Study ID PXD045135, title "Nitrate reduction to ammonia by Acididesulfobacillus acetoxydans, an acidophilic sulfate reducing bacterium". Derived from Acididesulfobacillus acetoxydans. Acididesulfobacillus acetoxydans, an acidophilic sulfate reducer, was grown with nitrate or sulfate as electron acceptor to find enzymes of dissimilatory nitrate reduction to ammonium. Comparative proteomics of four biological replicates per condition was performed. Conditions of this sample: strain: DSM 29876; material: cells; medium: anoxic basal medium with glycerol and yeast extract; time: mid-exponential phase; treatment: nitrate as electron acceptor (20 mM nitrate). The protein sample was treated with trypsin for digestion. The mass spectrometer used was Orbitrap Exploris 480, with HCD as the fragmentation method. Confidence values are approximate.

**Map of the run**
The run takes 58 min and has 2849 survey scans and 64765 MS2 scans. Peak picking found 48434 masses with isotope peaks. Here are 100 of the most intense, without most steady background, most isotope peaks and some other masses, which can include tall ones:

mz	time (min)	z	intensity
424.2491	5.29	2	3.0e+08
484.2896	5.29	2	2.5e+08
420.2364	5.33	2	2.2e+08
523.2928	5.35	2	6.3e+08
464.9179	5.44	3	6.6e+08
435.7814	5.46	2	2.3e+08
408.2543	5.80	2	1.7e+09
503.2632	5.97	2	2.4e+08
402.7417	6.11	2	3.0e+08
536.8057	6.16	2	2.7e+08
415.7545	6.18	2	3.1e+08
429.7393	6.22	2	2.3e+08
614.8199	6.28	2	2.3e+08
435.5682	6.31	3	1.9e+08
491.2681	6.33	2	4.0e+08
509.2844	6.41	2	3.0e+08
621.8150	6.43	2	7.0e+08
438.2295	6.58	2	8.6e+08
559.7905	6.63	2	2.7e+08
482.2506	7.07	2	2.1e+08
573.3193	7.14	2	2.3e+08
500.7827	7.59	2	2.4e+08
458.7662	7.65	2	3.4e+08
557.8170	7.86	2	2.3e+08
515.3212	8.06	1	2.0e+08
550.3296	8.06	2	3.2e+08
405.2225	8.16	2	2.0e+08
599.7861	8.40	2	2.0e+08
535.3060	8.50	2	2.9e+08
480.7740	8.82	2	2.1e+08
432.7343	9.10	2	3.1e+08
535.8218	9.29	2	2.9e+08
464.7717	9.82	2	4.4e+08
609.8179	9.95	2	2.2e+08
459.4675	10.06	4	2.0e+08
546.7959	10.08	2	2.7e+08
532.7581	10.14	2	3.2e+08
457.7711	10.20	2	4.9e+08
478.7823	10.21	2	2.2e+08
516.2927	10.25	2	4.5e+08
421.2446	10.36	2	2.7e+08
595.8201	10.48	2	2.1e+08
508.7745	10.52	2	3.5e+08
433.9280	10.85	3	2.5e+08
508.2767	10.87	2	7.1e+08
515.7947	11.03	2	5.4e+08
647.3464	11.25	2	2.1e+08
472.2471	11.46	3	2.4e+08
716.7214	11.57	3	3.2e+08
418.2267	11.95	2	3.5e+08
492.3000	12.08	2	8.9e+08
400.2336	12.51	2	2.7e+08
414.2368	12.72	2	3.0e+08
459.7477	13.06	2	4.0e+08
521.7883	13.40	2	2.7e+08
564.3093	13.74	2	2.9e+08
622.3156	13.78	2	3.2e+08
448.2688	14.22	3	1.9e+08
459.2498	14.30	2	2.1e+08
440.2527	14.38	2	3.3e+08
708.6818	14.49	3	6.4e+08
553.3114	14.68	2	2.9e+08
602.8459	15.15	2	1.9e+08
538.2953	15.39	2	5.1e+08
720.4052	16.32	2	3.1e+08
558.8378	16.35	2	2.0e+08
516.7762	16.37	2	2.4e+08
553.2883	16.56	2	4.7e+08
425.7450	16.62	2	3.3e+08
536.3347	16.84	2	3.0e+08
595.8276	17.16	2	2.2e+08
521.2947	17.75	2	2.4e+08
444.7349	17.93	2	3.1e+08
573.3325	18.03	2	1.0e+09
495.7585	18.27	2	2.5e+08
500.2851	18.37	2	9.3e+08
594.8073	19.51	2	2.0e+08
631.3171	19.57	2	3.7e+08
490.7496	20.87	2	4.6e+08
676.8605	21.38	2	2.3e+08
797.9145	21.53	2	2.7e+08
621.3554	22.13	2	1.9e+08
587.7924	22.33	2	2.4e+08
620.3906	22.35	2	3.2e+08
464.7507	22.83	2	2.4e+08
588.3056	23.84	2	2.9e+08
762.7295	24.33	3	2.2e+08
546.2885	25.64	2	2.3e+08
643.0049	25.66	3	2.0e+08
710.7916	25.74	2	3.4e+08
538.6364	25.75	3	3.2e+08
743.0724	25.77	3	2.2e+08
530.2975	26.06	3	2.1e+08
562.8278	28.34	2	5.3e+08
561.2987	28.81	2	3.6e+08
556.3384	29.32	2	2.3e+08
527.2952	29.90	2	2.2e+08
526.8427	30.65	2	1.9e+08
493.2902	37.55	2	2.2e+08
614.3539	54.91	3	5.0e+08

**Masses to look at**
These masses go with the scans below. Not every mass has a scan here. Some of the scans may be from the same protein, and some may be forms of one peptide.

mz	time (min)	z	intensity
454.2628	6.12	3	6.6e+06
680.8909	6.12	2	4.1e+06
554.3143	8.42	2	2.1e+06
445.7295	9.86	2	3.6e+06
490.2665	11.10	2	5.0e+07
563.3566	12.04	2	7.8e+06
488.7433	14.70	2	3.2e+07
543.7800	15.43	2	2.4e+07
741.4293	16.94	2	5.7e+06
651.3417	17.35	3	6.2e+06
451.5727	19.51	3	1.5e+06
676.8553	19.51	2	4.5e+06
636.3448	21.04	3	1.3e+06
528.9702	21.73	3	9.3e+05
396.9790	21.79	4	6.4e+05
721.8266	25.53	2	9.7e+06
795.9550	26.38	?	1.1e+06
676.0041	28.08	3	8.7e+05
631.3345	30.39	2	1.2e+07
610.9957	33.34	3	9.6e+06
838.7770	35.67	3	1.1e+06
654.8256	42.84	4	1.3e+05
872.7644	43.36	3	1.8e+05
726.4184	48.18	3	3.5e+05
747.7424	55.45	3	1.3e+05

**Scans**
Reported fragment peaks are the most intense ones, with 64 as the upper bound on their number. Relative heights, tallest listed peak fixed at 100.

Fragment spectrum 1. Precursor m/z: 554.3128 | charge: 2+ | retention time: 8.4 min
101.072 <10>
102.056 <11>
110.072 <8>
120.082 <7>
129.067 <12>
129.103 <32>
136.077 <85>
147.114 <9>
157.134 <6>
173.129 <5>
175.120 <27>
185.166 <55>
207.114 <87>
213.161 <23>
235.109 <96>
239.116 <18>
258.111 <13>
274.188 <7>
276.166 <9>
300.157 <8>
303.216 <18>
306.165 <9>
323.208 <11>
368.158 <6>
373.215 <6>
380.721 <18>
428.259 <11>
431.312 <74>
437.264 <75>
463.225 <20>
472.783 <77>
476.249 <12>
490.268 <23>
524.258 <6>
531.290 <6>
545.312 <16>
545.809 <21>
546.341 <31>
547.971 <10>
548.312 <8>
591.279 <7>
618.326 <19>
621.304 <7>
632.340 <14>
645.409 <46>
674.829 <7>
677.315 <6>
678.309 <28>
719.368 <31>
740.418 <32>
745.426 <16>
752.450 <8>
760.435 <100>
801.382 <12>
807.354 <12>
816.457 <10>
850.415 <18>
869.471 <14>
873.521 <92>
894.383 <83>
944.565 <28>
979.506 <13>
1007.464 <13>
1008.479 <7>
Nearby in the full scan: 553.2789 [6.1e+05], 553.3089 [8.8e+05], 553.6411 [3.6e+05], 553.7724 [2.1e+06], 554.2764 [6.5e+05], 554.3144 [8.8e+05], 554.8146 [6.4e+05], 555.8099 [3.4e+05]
Match: YALDVDKRK
Confidence: very high
Protein: Large ribosomal subunit protein bL9 (rplI, A0A8S0Y1P9)
Ion assignments: y(1)-H2O+ at 129.10, imm Y at 136.08, y(1)+ at 147.11, a(2)+ at 207.11, b(2)+ at 235.11, int ALD at 300.16, y(2)+ at 303.22, y(5)++ at 323.21, y(6)++ at 380.72, y(7)-H2O++ at 428.26, y(3)+ at 431.31, y(7)++ at 437.26, b(4)+ at 463.23, y(8)++ at 472.78, precursor-H2O++ at 545.31, precursor-H2O++ iso1 at 545.81, y(4)+ at 546.34, y(5)+ at 645.41, b(6)+ at 677.32, y(6)+ at 760.44, y(7)+ at 873.52, y(8)+ at 944.57
Likely co-fragmented peptide: VLSESDAETR, 2+, precursor 553.77. Ions: y(1)+ at 175.12, b(2)+ at 213.16, y(4)+ at 476.25, y(5)+ at 591.28, y(6)+ at 678.31, y(7)+ at 807.35, y(8)+ at 894.38

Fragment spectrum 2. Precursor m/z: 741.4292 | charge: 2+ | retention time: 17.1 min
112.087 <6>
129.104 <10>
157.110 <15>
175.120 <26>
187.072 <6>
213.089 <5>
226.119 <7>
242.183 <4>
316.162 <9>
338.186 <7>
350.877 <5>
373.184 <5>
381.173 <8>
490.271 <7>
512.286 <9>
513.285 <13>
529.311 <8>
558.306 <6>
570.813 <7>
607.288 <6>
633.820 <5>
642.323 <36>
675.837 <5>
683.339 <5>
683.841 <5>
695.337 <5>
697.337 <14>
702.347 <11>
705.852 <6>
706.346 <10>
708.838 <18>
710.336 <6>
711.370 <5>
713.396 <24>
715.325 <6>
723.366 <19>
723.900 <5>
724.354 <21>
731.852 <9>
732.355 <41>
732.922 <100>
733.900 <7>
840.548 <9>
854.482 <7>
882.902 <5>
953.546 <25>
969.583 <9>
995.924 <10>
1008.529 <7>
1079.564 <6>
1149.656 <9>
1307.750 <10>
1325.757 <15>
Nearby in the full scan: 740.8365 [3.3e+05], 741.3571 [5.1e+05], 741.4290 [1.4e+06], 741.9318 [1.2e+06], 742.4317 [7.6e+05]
Match: RQVEEVIVPVASR
Confidence: very high
Protein: Oligoendopeptidase F (DEACI_1068, A0A8S0Y288)
Ion assignments: imm R-NH3 at 112.09, y(1)-H2O+ at 157.11, y(1)+ at 175.12, y(3)-NH3+ at 316.16, y(5)-NH3+ at 512.29, b(4)+ at 513.29, y(5)+ at 529.31, b(5)+ at 642.32, b(6)-NH3+ at 724.35, precursor-NH3++ at 732.92, y(8)+ at 840.55, b(7)+ at 854.48, b(8)+ at 953.55, y(9)+ at 969.58, b(10)+ at 1149.66, b(12)+ at 1307.75, y(12)+ at 1325.76

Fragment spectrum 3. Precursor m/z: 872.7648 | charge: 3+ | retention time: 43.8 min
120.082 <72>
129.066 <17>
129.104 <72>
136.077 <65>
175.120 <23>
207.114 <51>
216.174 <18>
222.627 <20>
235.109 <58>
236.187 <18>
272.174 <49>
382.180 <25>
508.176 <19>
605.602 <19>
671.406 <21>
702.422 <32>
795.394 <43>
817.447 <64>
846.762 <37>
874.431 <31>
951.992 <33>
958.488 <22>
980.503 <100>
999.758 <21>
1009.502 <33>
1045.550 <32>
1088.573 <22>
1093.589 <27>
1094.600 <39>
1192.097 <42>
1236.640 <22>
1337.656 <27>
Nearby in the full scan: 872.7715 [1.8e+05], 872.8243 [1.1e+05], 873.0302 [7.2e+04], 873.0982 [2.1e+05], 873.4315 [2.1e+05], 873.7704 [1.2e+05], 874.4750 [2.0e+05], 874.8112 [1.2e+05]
Match: YAFFADHEGKLDEIYDELVSVR
Confidence: high
Protein: Oligoendopeptidase F (DEACI_1068, A0A8S0Y288)
Ion assignments: imm F at 120.08, imm Y at 136.08, y(1)+ at 175.12, a(2)+ at 207.11, b(2)+ at 235.11, b(3)+ at 382.18, y(6)+ at 702.42, y(7)+ at 817.45, y(15)-NH3++ at 874.43, y(8)+ at 980.50, y(9)+ at 1093.59, y(11)+ at 1337.66

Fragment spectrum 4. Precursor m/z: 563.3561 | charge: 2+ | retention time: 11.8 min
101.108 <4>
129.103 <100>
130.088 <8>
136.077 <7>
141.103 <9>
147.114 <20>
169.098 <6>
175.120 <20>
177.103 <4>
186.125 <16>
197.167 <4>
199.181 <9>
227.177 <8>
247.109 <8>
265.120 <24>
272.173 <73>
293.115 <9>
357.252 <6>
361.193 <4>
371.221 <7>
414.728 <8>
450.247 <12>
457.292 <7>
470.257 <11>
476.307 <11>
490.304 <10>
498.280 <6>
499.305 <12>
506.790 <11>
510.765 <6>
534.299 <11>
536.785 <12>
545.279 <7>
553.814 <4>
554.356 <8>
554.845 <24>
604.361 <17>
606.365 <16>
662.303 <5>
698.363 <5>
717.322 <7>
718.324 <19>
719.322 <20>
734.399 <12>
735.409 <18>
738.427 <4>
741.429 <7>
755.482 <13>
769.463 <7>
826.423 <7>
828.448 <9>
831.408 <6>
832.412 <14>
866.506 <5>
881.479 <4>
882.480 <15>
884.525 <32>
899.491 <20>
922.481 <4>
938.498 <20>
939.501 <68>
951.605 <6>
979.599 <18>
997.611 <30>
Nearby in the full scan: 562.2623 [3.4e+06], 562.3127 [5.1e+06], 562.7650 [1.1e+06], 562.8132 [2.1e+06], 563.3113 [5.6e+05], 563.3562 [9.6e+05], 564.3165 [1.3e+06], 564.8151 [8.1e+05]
Match: KLELREPIK
Confidence: very high
Protein: Large ribosomal subunit protein bL9 (rplI, A0A8S0Y1P9)
Ion assignments: a(1)+ at 101.11, y(1)-H2O+ at 129.10, y(1)-NH3+ at 130.09, y(1)+ at 147.11, y(3)+ at 357.25, b(8)++ at 490.30, y(8)++ at 499.31, precursor-H2O++ at 554.36, precursor-NH3++ at 554.85, y(6)+ at 755.48, b(6)+ at 769.46, b(7)+ at 866.51, y(7)+ at 884.53, a(8)+ at 951.61, b(8)+ at 979.60, y(8)+ at 997.61

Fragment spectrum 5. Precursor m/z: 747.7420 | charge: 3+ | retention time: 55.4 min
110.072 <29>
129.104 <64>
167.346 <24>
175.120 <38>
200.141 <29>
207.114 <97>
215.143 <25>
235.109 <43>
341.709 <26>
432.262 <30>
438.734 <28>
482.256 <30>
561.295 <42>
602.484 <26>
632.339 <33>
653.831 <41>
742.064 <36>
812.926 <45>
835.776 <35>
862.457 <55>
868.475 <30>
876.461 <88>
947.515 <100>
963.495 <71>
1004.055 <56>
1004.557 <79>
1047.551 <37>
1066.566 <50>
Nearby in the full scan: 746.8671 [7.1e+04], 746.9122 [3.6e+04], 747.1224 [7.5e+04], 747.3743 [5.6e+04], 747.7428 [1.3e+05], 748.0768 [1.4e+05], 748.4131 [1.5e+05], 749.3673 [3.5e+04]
Match: SFLGLVELANLVSPFAEGSLR, carrying a sodium ion in place of a proton (+21.982 Da) at an undetermined site
Confidence: high
Protein: Oligoendopeptidase F (DEACI_1068, A0A8S0Y288)
Ion assignments: y(1)+ at 175.12, a(2)+ at 207.11, b(2)+ at 235.11, y(4)+ at 432.26, y(8)++ at 438.73, y(9)++ at 482.26, y(5)+ at 561.30, y(6)+ at 632.34, precursor-NH3+++ at 742.06, y(15)++ at 812.93, y(16)++ at 862.46, y(8)+ at 876.46, y(18)++ at 947.52, y(9)+ at 963.50, y(19)++ at 1004.06, y(19)++ iso1 at 1004.56, b(10)+ at 1066.57

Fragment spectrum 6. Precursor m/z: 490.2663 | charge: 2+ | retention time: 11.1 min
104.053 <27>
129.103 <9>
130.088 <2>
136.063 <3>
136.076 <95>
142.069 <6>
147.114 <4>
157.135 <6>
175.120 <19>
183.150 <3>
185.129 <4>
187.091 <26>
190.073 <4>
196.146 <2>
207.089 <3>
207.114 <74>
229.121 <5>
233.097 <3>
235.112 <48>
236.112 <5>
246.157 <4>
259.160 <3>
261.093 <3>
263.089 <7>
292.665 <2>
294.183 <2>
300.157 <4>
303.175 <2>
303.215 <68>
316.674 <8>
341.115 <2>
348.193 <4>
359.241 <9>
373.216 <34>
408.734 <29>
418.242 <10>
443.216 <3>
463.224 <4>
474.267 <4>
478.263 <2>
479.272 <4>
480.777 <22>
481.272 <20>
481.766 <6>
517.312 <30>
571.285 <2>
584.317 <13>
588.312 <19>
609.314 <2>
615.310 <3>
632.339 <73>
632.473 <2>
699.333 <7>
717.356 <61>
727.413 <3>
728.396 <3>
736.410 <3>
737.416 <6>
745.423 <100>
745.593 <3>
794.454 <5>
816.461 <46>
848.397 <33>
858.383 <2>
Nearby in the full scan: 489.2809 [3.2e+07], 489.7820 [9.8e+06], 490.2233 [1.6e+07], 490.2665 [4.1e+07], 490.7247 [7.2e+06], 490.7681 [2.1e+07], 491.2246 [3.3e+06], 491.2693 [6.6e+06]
Compared with scan 1, the neutral mass is about 128.09 Da lighter. Recurring here: that scan's b(4)+. Shifted by that mass, divided by the ion's charge: scan 1's y(2)+ to 175.12 (y(1)+ here), y(3)+ to 303.22 (y(2)+ here), y(4)+ to 418.24 (y(3)+ here), y(5)+ to 517.31 (y(4)+ here), y(5)++ to 259.16 (y(4)++ here).
Match: YALDVDKR
Confidence: very high
Protein: Large ribosomal subunit protein bL9 (rplI, A0A8S0Y1P9)
Ion assignments: imm Y at 136.08, int AL-CO at 157.14, y(1)+ at 175.12, int AL at 185.13, a(2)+ at 207.11, int LD at 229.12, y(4)++ at 259.16, int ALD at 300.16, y(2)+ at 303.22, y(5)++ at 316.67, b(3)+ at 348.19, y(6)++ at 373.22, y(7)++ at 408.73, y(3)+ at 418.24, int LDVD at 443.22, b(4)+ at 463.22, y(4)+ at 517.31, y(5)-NH3+ at 615.31, y(5)+ at 632.34, y(6)-H2O+ at 727.41, y(6)-NH3+ at 728.40, y(6)+ at 745.42, y(7)+ at 816.46

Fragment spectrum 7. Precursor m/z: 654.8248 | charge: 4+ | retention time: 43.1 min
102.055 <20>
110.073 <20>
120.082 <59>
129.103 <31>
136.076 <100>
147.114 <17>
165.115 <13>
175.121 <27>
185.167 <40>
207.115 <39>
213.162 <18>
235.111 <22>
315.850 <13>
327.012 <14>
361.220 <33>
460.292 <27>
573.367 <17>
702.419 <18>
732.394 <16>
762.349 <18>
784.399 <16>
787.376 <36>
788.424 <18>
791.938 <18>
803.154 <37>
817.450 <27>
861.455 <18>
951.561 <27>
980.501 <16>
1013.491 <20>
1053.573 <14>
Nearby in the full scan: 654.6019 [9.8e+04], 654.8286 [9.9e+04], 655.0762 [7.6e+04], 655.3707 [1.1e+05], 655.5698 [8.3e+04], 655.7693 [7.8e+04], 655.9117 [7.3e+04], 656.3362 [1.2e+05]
Same neutral mass as scan 3, in a different charge state. The peaks in common include that scan's b(2)+, y(1)+, y(6)+, y(7)+ and y(8)+.
Match: YAFFADHEGKLDEIYDELVSVR
Confidence: high
Protein: Oligoendopeptidase F (DEACI_1068, A0A8S0Y288)
Ion assignments: imm E at 102.06, imm H at 110.07, imm F at 120.08, imm Y at 136.08, y(1)+ at 175.12, int LV-CO at 185.17, a(2)+ at 207.12, int LV at 213.16, b(2)+ at 235.11, y(3)+ at 361.22, y(4)+ at 460.29, y(5)+ at 573.37, y(6)+ at 702.42, b(13)++ at 762.35, y(7)+ at 817.45, y(8)+ at 980.50

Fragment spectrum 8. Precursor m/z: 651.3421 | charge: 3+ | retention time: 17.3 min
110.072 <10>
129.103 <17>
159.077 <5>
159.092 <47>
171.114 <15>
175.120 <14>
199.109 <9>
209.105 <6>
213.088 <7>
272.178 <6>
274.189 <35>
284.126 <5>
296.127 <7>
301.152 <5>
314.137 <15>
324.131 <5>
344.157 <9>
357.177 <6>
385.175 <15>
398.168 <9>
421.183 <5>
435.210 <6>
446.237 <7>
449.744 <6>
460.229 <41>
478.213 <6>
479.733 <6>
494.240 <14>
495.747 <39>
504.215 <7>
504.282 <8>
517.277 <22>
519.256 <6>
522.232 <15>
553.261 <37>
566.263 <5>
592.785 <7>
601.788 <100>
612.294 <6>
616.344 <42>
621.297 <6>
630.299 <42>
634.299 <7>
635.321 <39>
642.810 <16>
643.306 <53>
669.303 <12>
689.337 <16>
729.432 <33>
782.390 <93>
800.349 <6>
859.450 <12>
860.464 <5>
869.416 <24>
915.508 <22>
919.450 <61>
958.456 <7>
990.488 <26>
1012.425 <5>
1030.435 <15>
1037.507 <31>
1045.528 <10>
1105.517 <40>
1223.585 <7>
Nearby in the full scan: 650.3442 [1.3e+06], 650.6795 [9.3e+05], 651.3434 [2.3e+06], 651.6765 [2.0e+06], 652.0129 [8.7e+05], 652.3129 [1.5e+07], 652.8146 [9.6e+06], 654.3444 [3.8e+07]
Match: TGNAKPQGDPAWIVANGQK
Confidence: high
Protein: Oligoendopeptidase F (DEACI_1068, A0A8S0Y288)
Ion assignments: y(1)-H2O+ at 129.10, b(2)+ at 159.08, imm W at 159.09, int DPA at 284.13, b(4)+ at 344.16, int PQGD at 398.17, b(9)++ at 435.21, y(4)+ at 446.24, y(8)-NH3++ at 449.74, y(5)+ at 517.28, b(11)++ at 519.26, int PQGDPA at 566.26, b(12)++ at 612.29, y(6)+ at 616.34, y(7)+ at 729.43, b(9)+ at 869.42, y(8)+ at 915.51, b(11)+ at 1037.51, b(12)+ at 1223.59
Likely co-fragmented peptide: TPDAHFMTEVR, 2+, precursor 652.31. Ions: y(1)+ at 175.12, b(2)+ at 199.11, y(2)+ at 274.19, b(3)+ at 314.14, b(4)+ at 385.18, y(4)+ at 504.28, b(5)+ at 522.23, y(5)+ at 635.32, b(6)+ at 669.30, y(6)+ at 782.39, b(7)+ at 800.35, y(7)+ at 919.45, y(8)+ at 990.49, b(9)+ at 1030.44, y(9)+ at 1105.52

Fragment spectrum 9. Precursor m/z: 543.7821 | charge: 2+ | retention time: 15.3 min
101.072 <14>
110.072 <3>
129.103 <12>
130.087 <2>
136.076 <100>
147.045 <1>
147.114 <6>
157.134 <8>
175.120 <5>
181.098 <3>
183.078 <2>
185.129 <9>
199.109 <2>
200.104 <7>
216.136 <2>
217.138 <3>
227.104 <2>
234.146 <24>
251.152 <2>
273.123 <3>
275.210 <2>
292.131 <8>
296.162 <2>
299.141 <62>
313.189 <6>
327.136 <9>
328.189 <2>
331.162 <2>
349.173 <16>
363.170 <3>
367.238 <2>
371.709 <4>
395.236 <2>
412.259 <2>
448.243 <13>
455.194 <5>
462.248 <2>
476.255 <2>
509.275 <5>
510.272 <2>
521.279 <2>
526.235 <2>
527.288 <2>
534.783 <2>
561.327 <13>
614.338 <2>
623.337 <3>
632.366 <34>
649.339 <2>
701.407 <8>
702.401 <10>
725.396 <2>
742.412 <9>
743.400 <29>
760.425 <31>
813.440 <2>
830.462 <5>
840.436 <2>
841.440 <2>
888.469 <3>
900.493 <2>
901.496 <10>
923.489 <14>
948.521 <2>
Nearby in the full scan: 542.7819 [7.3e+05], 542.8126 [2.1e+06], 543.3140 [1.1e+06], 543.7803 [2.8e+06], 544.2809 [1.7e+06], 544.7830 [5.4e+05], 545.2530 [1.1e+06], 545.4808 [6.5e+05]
Match: YYQALVDSK
Confidence: very high
Protein: Oligoendopeptidase F (DEACI_1068, A0A8S0Y288)
Ion assignments: imm Q at 101.07, y(1)-H2O+ at 129.10, y(1)-NH3+ at 130.09, imm Y at 136.08, y(1)+ at 147.11, int AL-CO at 157.13, int AL at 185.13, int QA at 200.10, y(2)-H2O+ at 216.14, y(2)+ at 234.15, int YQ at 292.13, a(2)+ at 299.14, int QAL at 313.19, b(2)+ at 327.14, int LVD at 328.19, y(3)-H2O+ at 331.16, y(3)+ at 349.17, int YQA at 363.17, y(7)-H2O++ at 371.71, int QALV at 412.26, y(4)+ at 448.24, b(3)+ at 455.19, y(8)++ at 462.25, int YQAL at 476.26, b(4)+ at 526.24, y(5)+ at 561.33, y(6)+ at 632.37, y(7)-H2O+ at 742.41, y(7)-NH3+ at 743.40, y(7)+ at 760.43, y(8)+ at 923.49

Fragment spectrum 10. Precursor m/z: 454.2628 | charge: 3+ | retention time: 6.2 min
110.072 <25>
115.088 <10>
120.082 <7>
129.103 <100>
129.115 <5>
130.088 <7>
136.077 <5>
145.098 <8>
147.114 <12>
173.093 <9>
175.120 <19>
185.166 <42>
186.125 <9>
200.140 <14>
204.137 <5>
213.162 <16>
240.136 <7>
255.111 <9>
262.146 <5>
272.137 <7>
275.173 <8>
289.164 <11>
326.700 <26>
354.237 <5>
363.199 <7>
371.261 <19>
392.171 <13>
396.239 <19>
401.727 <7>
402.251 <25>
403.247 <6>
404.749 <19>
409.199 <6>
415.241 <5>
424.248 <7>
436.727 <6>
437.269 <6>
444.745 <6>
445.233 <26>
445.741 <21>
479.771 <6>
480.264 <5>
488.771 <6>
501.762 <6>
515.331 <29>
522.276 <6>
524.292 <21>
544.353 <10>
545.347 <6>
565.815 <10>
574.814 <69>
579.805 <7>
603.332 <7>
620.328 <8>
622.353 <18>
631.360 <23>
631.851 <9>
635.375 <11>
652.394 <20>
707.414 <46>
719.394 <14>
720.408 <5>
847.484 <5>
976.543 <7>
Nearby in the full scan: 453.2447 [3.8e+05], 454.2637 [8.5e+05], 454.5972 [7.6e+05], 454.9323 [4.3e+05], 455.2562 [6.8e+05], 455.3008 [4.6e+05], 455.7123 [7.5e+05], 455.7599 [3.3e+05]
Match: VLTAEKVEKTDK
Confidence: very high
Protein: Methionine--tRNA ligase (metG, A0A8S0WVU4)
Ion assignments: y(1)-H2O+ at 129.10, y(1)-NH3+ at 130.09, y(1)+ at 147.11, y(3)-H2O++ at 173.09, a(2)+ at 185.17, b(2)+ at 213.16, y(2)+ at 262.15, y(7)-H2O++ at 415.24, y(7)++ at 424.25, y(8)-H2O++ at 479.77, y(8)-NH3++ at 480.26, y(8)++ at 488.77, y(9)++ at 524.29, y(10)-H2O++ at 565.82, y(10)++ at 574.81, y(5)+ at 620.33, y(11)-H2O++ at 622.35, y(11)++ at 631.36, y(6)+ at 719.39, y(7)+ at 847.48, y(8)+ at 976.54

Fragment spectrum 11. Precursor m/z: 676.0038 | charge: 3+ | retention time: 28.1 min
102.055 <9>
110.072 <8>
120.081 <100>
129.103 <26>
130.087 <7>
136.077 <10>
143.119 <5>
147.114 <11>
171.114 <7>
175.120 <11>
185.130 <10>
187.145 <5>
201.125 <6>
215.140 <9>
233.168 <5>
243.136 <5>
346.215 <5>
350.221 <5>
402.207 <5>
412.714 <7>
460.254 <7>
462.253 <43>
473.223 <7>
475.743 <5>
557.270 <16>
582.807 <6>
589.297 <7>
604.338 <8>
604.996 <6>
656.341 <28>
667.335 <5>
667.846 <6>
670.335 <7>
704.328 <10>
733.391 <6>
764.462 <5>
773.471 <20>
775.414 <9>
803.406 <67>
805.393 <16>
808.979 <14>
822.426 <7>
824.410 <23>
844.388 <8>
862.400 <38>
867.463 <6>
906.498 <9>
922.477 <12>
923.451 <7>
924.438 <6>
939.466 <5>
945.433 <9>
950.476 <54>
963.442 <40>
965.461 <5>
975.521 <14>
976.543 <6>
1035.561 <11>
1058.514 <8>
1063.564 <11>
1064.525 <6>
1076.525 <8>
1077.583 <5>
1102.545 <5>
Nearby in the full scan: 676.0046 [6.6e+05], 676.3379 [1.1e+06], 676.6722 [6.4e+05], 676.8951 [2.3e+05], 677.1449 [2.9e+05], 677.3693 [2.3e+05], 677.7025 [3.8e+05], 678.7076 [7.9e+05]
Match: LRGDDVFFLTGTDENAQK
Confidence: very high
Protein: Methionine--tRNA ligase (metG, A0A8S0WVU4)
Ion assignments: imm E at 102.06, imm F at 120.08, y(1)-H2O+ at 129.10, y(1)-NH3+ at 130.09, y(1)+ at 147.11, int LT-CO at 187.15, int LT at 215.14, y(3)+ at 346.22, b(7)++ at 402.21, y(4)+ at 460.25, y(9)-H2O++ at 473.22, b(8)++ at 475.74, b(5)+ at 557.27, b(10)++ at 582.81, y(5)+ at 589.30, b(6)+ at 656.34, precursor-NH3+++ at 670.34, y(6)+ at 704.33, a(7)+ at 775.41, b(7)+ at 803.41, y(8)-H2O+ at 844.39, y(8)+ at 862.40, a(8)+ at 922.48, y(9)-H2O+ at 945.43, b(8)+ at 950.48, y(9)+ at 963.44, a(9)+ at 1035.56, y(10)-H2O+ at 1058.51, b(9)+ at 1063.56, y(10)+ at 1076.53

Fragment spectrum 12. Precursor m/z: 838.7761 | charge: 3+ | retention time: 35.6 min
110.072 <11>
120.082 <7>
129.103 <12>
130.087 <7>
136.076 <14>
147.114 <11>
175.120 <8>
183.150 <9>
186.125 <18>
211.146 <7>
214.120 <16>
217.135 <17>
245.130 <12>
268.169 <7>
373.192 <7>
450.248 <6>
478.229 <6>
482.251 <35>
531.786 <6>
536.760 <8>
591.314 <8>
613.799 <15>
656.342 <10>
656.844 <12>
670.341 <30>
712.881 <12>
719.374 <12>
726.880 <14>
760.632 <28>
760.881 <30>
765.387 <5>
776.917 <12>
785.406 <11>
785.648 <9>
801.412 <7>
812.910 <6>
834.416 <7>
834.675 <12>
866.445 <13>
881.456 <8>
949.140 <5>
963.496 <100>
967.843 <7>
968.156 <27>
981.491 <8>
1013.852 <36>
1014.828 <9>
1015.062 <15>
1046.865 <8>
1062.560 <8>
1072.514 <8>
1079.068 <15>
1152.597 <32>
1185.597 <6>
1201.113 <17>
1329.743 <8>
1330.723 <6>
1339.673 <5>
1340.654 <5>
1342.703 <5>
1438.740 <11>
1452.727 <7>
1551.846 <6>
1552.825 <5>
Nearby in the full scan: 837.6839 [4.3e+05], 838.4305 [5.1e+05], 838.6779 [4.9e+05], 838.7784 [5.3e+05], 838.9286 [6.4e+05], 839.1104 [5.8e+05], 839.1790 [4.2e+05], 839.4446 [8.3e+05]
Match: IPFEGEERNLPGLVPFQLSTDR
Confidence: very high
Protein: Oligoendopeptidase F (DEACI_1068, A0A8S0Y288)
Ion assignments: imm F at 120.08, y(1)+ at 175.12, a(2)+ at 183.15, b(2)+ at 211.15, int PF-CO at 217.14, int PF at 245.13, int LPG at 268.17, int PFQ at 373.19, y(4)+ at 478.23, y(8)++ at 482.25, y(9)++ at 531.79, b(9)++ at 536.76, y(5)+ at 591.31, b(12)++ at 670.34, y(6)+ at 719.37, b(13)++ at 726.88, y(7)+ at 866.45, y(8)+ at 963.50, y(9)+ at 1062.56, b(9)+ at 1072.51, y(19)++ at 1079.07, y(20)++ at 1152.60, b(10)+ at 1185.60, y(21)++ at 1201.11, b(12)+ at 1339.67

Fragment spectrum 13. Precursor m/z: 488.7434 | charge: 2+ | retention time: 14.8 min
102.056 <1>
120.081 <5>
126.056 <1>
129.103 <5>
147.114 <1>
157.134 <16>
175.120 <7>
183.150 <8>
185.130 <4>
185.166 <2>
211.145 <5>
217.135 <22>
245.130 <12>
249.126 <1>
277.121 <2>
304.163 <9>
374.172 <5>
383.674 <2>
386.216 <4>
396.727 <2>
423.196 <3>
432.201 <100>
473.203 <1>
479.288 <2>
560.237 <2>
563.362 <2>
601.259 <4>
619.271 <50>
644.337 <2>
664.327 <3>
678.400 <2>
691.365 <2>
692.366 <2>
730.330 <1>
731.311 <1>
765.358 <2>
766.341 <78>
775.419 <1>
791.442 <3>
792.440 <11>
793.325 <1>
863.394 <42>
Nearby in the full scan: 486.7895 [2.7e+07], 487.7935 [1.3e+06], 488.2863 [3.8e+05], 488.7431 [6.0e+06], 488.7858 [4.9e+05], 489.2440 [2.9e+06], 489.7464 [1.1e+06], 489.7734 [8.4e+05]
Relative to scan 12, this peptide measures about 1537.83 Da lighter. Shared peaks include scan 12's b(2)+ and y(1)+. Moved by the same mass, divided by the ion's charge: that scan's y(20)++ to 383.67 (y(6)++ here), y(21)++ to 432.20 (y(7)++ here).
Match: IPFEGEER
Confidence: very high
Protein: Oligoendopeptidase F (DEACI_1068, A0A8S0Y288)
Ion assignments: imm E at 102.06, imm F at 120.08, y(1)+ at 175.12, a(2)+ at 183.15, b(2)+ at 211.15, int PF-CO at 217.14, int PF at 245.13, int FE-CO at 249.13, int FE at 277.12, y(2)+ at 304.16, int PFE at 374.17, y(6)++ at 383.67, y(7)-H2O++ at 423.20, y(7)++ at 432.20, y(4)-NH3+ at 473.20, int PFEGE at 560.24, y(5)-H2O+ at 601.26, y(5)+ at 619.27, y(6)+ at 766.34, y(7)+ at 863.39

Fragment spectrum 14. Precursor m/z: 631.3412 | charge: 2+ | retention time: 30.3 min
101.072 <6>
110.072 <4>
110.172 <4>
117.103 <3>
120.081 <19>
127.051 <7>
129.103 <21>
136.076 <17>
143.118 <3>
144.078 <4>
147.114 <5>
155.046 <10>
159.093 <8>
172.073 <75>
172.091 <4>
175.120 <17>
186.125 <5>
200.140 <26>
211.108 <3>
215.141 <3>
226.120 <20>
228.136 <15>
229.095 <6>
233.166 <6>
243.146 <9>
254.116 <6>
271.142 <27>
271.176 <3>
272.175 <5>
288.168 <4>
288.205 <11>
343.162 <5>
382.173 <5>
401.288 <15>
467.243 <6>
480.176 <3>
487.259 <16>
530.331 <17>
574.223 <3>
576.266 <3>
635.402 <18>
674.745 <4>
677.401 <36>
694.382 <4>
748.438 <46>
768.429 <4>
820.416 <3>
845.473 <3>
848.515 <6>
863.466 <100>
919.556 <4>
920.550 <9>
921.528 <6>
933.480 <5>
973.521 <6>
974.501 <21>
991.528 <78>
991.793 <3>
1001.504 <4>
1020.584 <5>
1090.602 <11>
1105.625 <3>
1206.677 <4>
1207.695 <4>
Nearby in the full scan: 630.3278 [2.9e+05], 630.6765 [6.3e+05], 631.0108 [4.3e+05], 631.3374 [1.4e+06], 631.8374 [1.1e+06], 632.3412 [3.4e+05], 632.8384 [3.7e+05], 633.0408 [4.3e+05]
Match: GNVQDAFELIR
Confidence: high
Protein: Methionine--tRNA ligase (metG, A0A8S0WVU4)
Ion assignments: imm Q at 101.07, imm F at 120.08, a(2)+ at 144.08, b(2)-NH3+ at 155.05, b(2)+ at 172.07, y(1)+ at 175.12, int VQ-CO at 200.14, int VQ at 228.14, a(3)+ at 243.15, b(3)-NH3+ at 254.12, b(3)+ at 271.14, y(2)-NH3+ at 271.18, y(2)+ at 288.21, int VQD at 343.16, b(4)-NH3+ at 382.17, y(3)+ at 401.29, y(8)-H2O++ at 487.26, y(4)+ at 530.33, y(5)+ at 677.40, y(6)+ at 748.44, y(7)+ at 863.47, y(8)-H2O+ at 973.52, y(8)-NH3+ at 974.50, y(8)+ at 991.53, y(9)+ at 1090.60

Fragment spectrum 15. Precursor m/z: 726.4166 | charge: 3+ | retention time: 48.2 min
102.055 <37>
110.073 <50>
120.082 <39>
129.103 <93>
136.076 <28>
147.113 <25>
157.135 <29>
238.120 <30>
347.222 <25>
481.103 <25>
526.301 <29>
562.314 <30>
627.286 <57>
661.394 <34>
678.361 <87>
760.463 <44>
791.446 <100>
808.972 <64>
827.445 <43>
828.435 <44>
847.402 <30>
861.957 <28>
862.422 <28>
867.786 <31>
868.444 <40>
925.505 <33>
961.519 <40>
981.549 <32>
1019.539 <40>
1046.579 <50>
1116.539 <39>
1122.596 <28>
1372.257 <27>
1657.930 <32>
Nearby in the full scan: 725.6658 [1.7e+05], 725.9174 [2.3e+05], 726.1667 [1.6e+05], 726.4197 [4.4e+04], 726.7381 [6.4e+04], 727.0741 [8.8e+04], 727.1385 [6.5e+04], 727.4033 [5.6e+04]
Match: unknown

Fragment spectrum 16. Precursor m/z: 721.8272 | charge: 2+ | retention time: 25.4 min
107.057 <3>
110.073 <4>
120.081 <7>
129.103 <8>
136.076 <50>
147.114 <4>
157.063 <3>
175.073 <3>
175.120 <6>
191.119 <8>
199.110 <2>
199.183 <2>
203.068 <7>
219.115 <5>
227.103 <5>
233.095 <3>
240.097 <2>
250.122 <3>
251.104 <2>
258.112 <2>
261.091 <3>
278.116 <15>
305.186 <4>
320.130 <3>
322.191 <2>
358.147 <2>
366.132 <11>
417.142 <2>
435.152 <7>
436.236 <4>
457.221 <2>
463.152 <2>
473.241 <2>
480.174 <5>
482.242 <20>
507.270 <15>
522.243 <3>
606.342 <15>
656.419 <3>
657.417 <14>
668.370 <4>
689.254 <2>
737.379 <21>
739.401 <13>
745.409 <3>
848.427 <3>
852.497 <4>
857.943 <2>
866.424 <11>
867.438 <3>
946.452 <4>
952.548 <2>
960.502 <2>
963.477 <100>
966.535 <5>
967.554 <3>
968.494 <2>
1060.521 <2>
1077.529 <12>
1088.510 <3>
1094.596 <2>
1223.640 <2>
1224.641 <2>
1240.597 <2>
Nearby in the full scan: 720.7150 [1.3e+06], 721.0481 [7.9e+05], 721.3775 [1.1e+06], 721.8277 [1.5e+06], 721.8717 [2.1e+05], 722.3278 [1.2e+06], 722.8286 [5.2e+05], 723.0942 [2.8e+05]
Match: SDYNPEMVANFR
Confidence: very high
Protein: Oligoendopeptidase F (DEACI_1068, A0A8S0Y288)
Ion assignments: imm F at 120.08, imm Y at 136.08, a(2)+ at 175.07, y(1)+ at 175.12, int PE-CO at 199.11, b(2)+ at 203.07, int PE at 227.10, int EM-CO at 233.10, int YN-CO at 250.12, int EM at 261.09, int YN at 278.12, y(2)+ at 322.19, int PEM at 358.15, b(3)+ at 366.13, y(3)+ at 436.24, b(4)-NH3+ at 463.15, y(8)-H2O++ at 473.24, b(4)+ at 480.17, y(8)++ at 482.24, y(4)+ at 507.27, y(5)+ at 606.34, b(6)-NH3+ at 689.25, y(6)+ at 737.38, y(7)-H2O+ at 848.43, y(7)+ at 866.42, y(8)-NH3+ at 946.45, y(8)+ at 963.48, y(9)+ at 1077.53, y(10)+ at 1240.60
Likely co-fragmented peptide: AFEQNIATYVGTK, 2+, precursor 721.37. Ions: y(1)+ at 147.11, b(2)+ at 219.12, y(3)+ at 305.19, y(6)+ at 668.37, y(7)+ at 739.40, y(9)+ at 966.54, y(10)+ at 1094.60, y(11)+ at 1223.64

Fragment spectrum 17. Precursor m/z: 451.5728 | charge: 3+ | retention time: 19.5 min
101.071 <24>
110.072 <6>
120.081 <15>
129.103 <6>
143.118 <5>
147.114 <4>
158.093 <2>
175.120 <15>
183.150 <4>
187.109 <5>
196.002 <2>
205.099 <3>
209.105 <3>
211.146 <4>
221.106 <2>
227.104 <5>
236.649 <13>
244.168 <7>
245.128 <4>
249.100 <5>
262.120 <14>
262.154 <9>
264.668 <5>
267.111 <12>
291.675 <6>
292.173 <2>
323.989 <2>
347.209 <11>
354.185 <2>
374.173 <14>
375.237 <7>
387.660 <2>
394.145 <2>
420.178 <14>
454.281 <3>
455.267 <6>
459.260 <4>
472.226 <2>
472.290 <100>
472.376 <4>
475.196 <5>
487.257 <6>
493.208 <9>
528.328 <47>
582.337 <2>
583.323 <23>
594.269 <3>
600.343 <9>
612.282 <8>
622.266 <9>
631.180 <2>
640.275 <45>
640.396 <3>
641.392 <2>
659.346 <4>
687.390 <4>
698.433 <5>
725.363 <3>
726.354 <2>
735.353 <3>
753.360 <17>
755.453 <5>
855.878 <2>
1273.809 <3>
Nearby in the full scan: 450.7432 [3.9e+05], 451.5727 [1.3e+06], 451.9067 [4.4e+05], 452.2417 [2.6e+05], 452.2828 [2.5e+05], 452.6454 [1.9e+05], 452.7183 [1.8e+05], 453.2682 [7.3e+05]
Match: EHPEFIQPLSR
Confidence: very high
Protein: Methionine--tRNA ligase (metG, A0A8S0WVU4)
Ion assignments: imm Q at 101.07, imm H at 110.07, imm F at 120.08, y(1)-NH3+ at 158.09, y(1)+ at 175.12, int PL-CO at 183.15, int PL at 211.15, int PE at 227.10, y(4)++ at 236.65, y(2)-NH3+ at 245.13, b(2)-H2O+ at 249.10, y(2)+ at 262.15, b(2)+ at 267.11, y(5)-H2O++ at 291.68, int PEF at 374.17, y(3)+ at 375.24, y(4)-H2O+ at 454.28, y(4)-NH3+ at 455.27, y(4)+ at 472.29, b(4)-H2O+ at 475.20, int PEFI at 487.26, b(4)+ at 493.21, y(5)-H2O+ at 582.34, y(5)-NH3+ at 583.32, a(5)+ at 612.28, b(5)-H2O+ at 622.27, b(5)+ at 640.28, a(6)+ at 725.36, b(6)-H2O+ at 735.35, b(6)+ at 753.36

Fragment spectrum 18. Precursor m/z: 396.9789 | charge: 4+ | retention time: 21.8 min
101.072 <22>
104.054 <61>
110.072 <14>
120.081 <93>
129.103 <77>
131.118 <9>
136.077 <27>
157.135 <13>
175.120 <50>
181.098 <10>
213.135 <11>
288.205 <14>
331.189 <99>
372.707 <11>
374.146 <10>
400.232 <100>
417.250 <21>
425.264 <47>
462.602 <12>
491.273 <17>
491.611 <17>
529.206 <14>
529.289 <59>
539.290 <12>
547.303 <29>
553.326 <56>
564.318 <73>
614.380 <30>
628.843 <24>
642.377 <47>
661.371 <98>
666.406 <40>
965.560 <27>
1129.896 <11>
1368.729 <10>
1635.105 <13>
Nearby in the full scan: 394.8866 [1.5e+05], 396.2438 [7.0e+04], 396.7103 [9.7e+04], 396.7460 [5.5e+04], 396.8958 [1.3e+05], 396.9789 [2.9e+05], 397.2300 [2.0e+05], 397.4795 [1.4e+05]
Match: LSKYQDALLQHIR
Confidence: very high
Protein: Methionine--tRNA ligase (metG, A0A8S0WVU4)
Ion assignments: imm Q at 101.07, imm H at 110.07, imm Y at 136.08, y(1)+ at 175.12, y(3)++ at 213.14, y(2)+ at 288.21, y(7)-NH3++ at 417.25, y(3)+ at 425.26, y(12)+++ at 491.27, y(12)+++ iso1 at 491.61, y(4)+ at 553.33, y(10)++ at 628.84, y(5)+ at 666.41, y(8)+ at 965.56
Likely co-fragmented peptide: RLMQIFPQR, 3+, precursor 396.90. Ions: y(3)+ at 400.23, b(4)+ at 529.29, y(4)+ at 547.30, b(5)+ at 642.38

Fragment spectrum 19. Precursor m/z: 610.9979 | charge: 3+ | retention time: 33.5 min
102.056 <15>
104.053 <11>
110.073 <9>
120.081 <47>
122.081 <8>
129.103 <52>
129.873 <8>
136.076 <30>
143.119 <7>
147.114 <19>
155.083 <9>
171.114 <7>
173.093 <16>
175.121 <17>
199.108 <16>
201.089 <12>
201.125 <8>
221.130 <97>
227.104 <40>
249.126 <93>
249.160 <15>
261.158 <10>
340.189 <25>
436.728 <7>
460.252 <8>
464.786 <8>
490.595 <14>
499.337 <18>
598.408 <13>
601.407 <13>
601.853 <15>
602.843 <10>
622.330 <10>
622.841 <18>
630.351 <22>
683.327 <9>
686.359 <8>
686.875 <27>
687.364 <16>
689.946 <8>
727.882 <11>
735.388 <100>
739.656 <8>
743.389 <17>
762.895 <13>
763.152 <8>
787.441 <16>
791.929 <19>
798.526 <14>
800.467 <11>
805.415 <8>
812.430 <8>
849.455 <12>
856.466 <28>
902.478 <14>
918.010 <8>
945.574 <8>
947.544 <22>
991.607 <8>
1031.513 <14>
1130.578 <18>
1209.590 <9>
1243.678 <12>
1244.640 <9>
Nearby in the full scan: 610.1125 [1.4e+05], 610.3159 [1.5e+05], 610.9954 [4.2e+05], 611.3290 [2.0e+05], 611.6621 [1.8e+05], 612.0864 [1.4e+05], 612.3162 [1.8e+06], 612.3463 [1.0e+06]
Match: TFIPEIVEDLRQENK
Confidence: very high
Protein: Oligoendopeptidase F (DEACI_1068, A0A8S0Y288)
Ion assignments: imm E at 102.06, imm F at 120.08, y(1)-H2O+ at 129.10, y(1)+ at 147.11, int PE-CO at 199.11, a(2)+ at 221.13, int PE at 227.10, b(2)+ at 249.13, y(2)+ at 261.16, int IPE at 340.19, y(12)+++ at 490.60, y(10)++ at 622.33, int PEIVED at 683.33, y(11)++ at 686.88, y(12)++ at 735.39, y(6)+ at 787.44, y(13)++ at 791.93, b(7)+ at 800.47, y(14)-H2O++ at 856.47, y(7)+ at 902.48, y(8)+ at 1031.51, y(9)+ at 1130.58, y(10)+ at 1243.68

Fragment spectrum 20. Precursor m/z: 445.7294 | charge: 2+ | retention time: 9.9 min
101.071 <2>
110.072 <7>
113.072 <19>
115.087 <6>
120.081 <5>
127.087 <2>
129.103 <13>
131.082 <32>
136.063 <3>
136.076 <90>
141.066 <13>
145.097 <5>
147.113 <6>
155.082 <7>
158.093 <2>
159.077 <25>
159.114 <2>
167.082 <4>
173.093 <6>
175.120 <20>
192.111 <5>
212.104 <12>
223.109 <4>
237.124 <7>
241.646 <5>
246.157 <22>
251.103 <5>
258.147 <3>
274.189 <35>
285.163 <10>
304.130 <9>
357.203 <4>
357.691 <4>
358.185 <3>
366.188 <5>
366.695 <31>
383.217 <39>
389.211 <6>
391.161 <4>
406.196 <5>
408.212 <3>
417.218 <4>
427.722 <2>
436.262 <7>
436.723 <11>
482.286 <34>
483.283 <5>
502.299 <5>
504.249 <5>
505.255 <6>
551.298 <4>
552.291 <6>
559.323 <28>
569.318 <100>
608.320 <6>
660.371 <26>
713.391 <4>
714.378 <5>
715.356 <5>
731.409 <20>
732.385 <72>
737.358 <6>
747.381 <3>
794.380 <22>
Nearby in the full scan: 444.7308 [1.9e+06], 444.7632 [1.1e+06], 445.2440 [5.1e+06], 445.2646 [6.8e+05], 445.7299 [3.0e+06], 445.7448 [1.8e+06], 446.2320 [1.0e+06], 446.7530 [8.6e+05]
Match: GTYSVHAR
Confidence: very high
Protein: Large ribosomal subunit protein bL9 (rplI, A0A8S0Y1P9)
Ion assignments: imm H at 110.07, a(2)+ at 131.08, imm Y at 136.08, b(2)-H2O+ at 141.07, y(1)-NH3+ at 158.09, b(2)+ at 159.08, y(1)+ at 175.12, int YS-CO at 223.11, y(4)++ at 241.65, y(2)+ at 246.16, int YS at 251.10, y(5)++ at 285.16, b(3)-H2O+ at 304.13, y(6)-H2O++ at 357.69, y(6)-NH3++ at 358.19, y(3)-NH3+ at 366.19, y(6)++ at 366.70, y(3)+ at 383.22, b(4)-H2O+ at 391.16, y(7)-H2O++ at 408.21, y(7)++ at 417.22, precursor-H2O++ at 436.72, y(4)+ at 482.29, y(5)-NH3+ at 552.29, y(5)+ at 569.32, y(6)-H2O+ at 714.38, y(6)-NH3+ at 715.36, y(6)+ at 732.39

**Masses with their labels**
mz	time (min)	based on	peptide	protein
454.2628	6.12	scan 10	VLTAEKVEKTDK	metG
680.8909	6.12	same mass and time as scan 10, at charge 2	VLTAEKVEKTDK	metG
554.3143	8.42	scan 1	YALDVDKRK	rplI
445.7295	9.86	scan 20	GTYSVHAR	rplI
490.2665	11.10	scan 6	YALDVDKR	rplI
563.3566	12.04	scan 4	KLELREPIK	rplI
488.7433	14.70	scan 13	IPFEGEER	Oligoendopeptidase F (A0A8S0Y288)
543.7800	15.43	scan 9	YYQALVDSK	Oligoendopeptidase F (A0A8S0Y288)
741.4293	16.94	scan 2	RQVEEVIVPVASR	Oligoendopeptidase F (A0A8S0Y288)
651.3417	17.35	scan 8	TGNAKPQGDPAWIVANGQK	Oligoendopeptidase F (A0A8S0Y288)
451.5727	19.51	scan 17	EHPEFIQPLSR	metG
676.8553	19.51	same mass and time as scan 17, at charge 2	EHPEFIQPLSR	metG
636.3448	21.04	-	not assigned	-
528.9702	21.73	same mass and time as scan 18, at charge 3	LSKYQDALLQHIR	metG
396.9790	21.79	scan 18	LSKYQDALLQHIR	metG
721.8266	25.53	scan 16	SDYNPEMVANFR	Oligoendopeptidase F (A0A8S0Y288)
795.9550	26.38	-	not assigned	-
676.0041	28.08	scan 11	LRGDDVFFLTGTDENAQK	metG
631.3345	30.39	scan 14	GNVQDAFELIR	metG
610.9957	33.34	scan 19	TFIPEIVEDLRQENK	Oligoendopeptidase F (A0A8S0Y288)
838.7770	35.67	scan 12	IPFEGEERNLPGLVPFQLSTDR	Oligoendopeptidase F (A0A8S0Y288)
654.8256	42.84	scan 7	YAFFADHEGKLDEIYDELVSVR	Oligoendopeptidase F (A0A8S0Y288)
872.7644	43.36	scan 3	YAFFADHEGKLDEIYDELVSVR	Oligoendopeptidase F (A0A8S0Y288)
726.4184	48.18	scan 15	not assigned	-
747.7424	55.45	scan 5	SFLGLVELANLVSPFAEGSLR with a sodium ion in place of a proton (+21.982 Da); the site is not settled	Oligoendopeptidase F (A0A8S0Y288)

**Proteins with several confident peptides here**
- Scans 1, 4, 6 and 20: 4 peptides of Large ribosomal subunit protein bL9 (rplI, A0A8S0Y1P9). These scans cover residues 106-122 and 125-132 of its 148 residues.
- Scans 2, 3, 5, 7, 8, 9, 12, 13, 16 and 19: 9 peptides of Oligoendopeptidase F (DEACI_1068, A0A8S0Y288). These scans cover residues 91-99, 122-136, 150-171, 182-203, 226-250, 275-293 and 526-546 of its 564 residues.
- Scans 10, 11, 14, 17 and 18: 5 peptides of Methionine--tRNA ligase (metG, A0A8S0WVU4). These scans cover residues 67-84, 194-217, 332-342 and 620-631 of its 709 residues.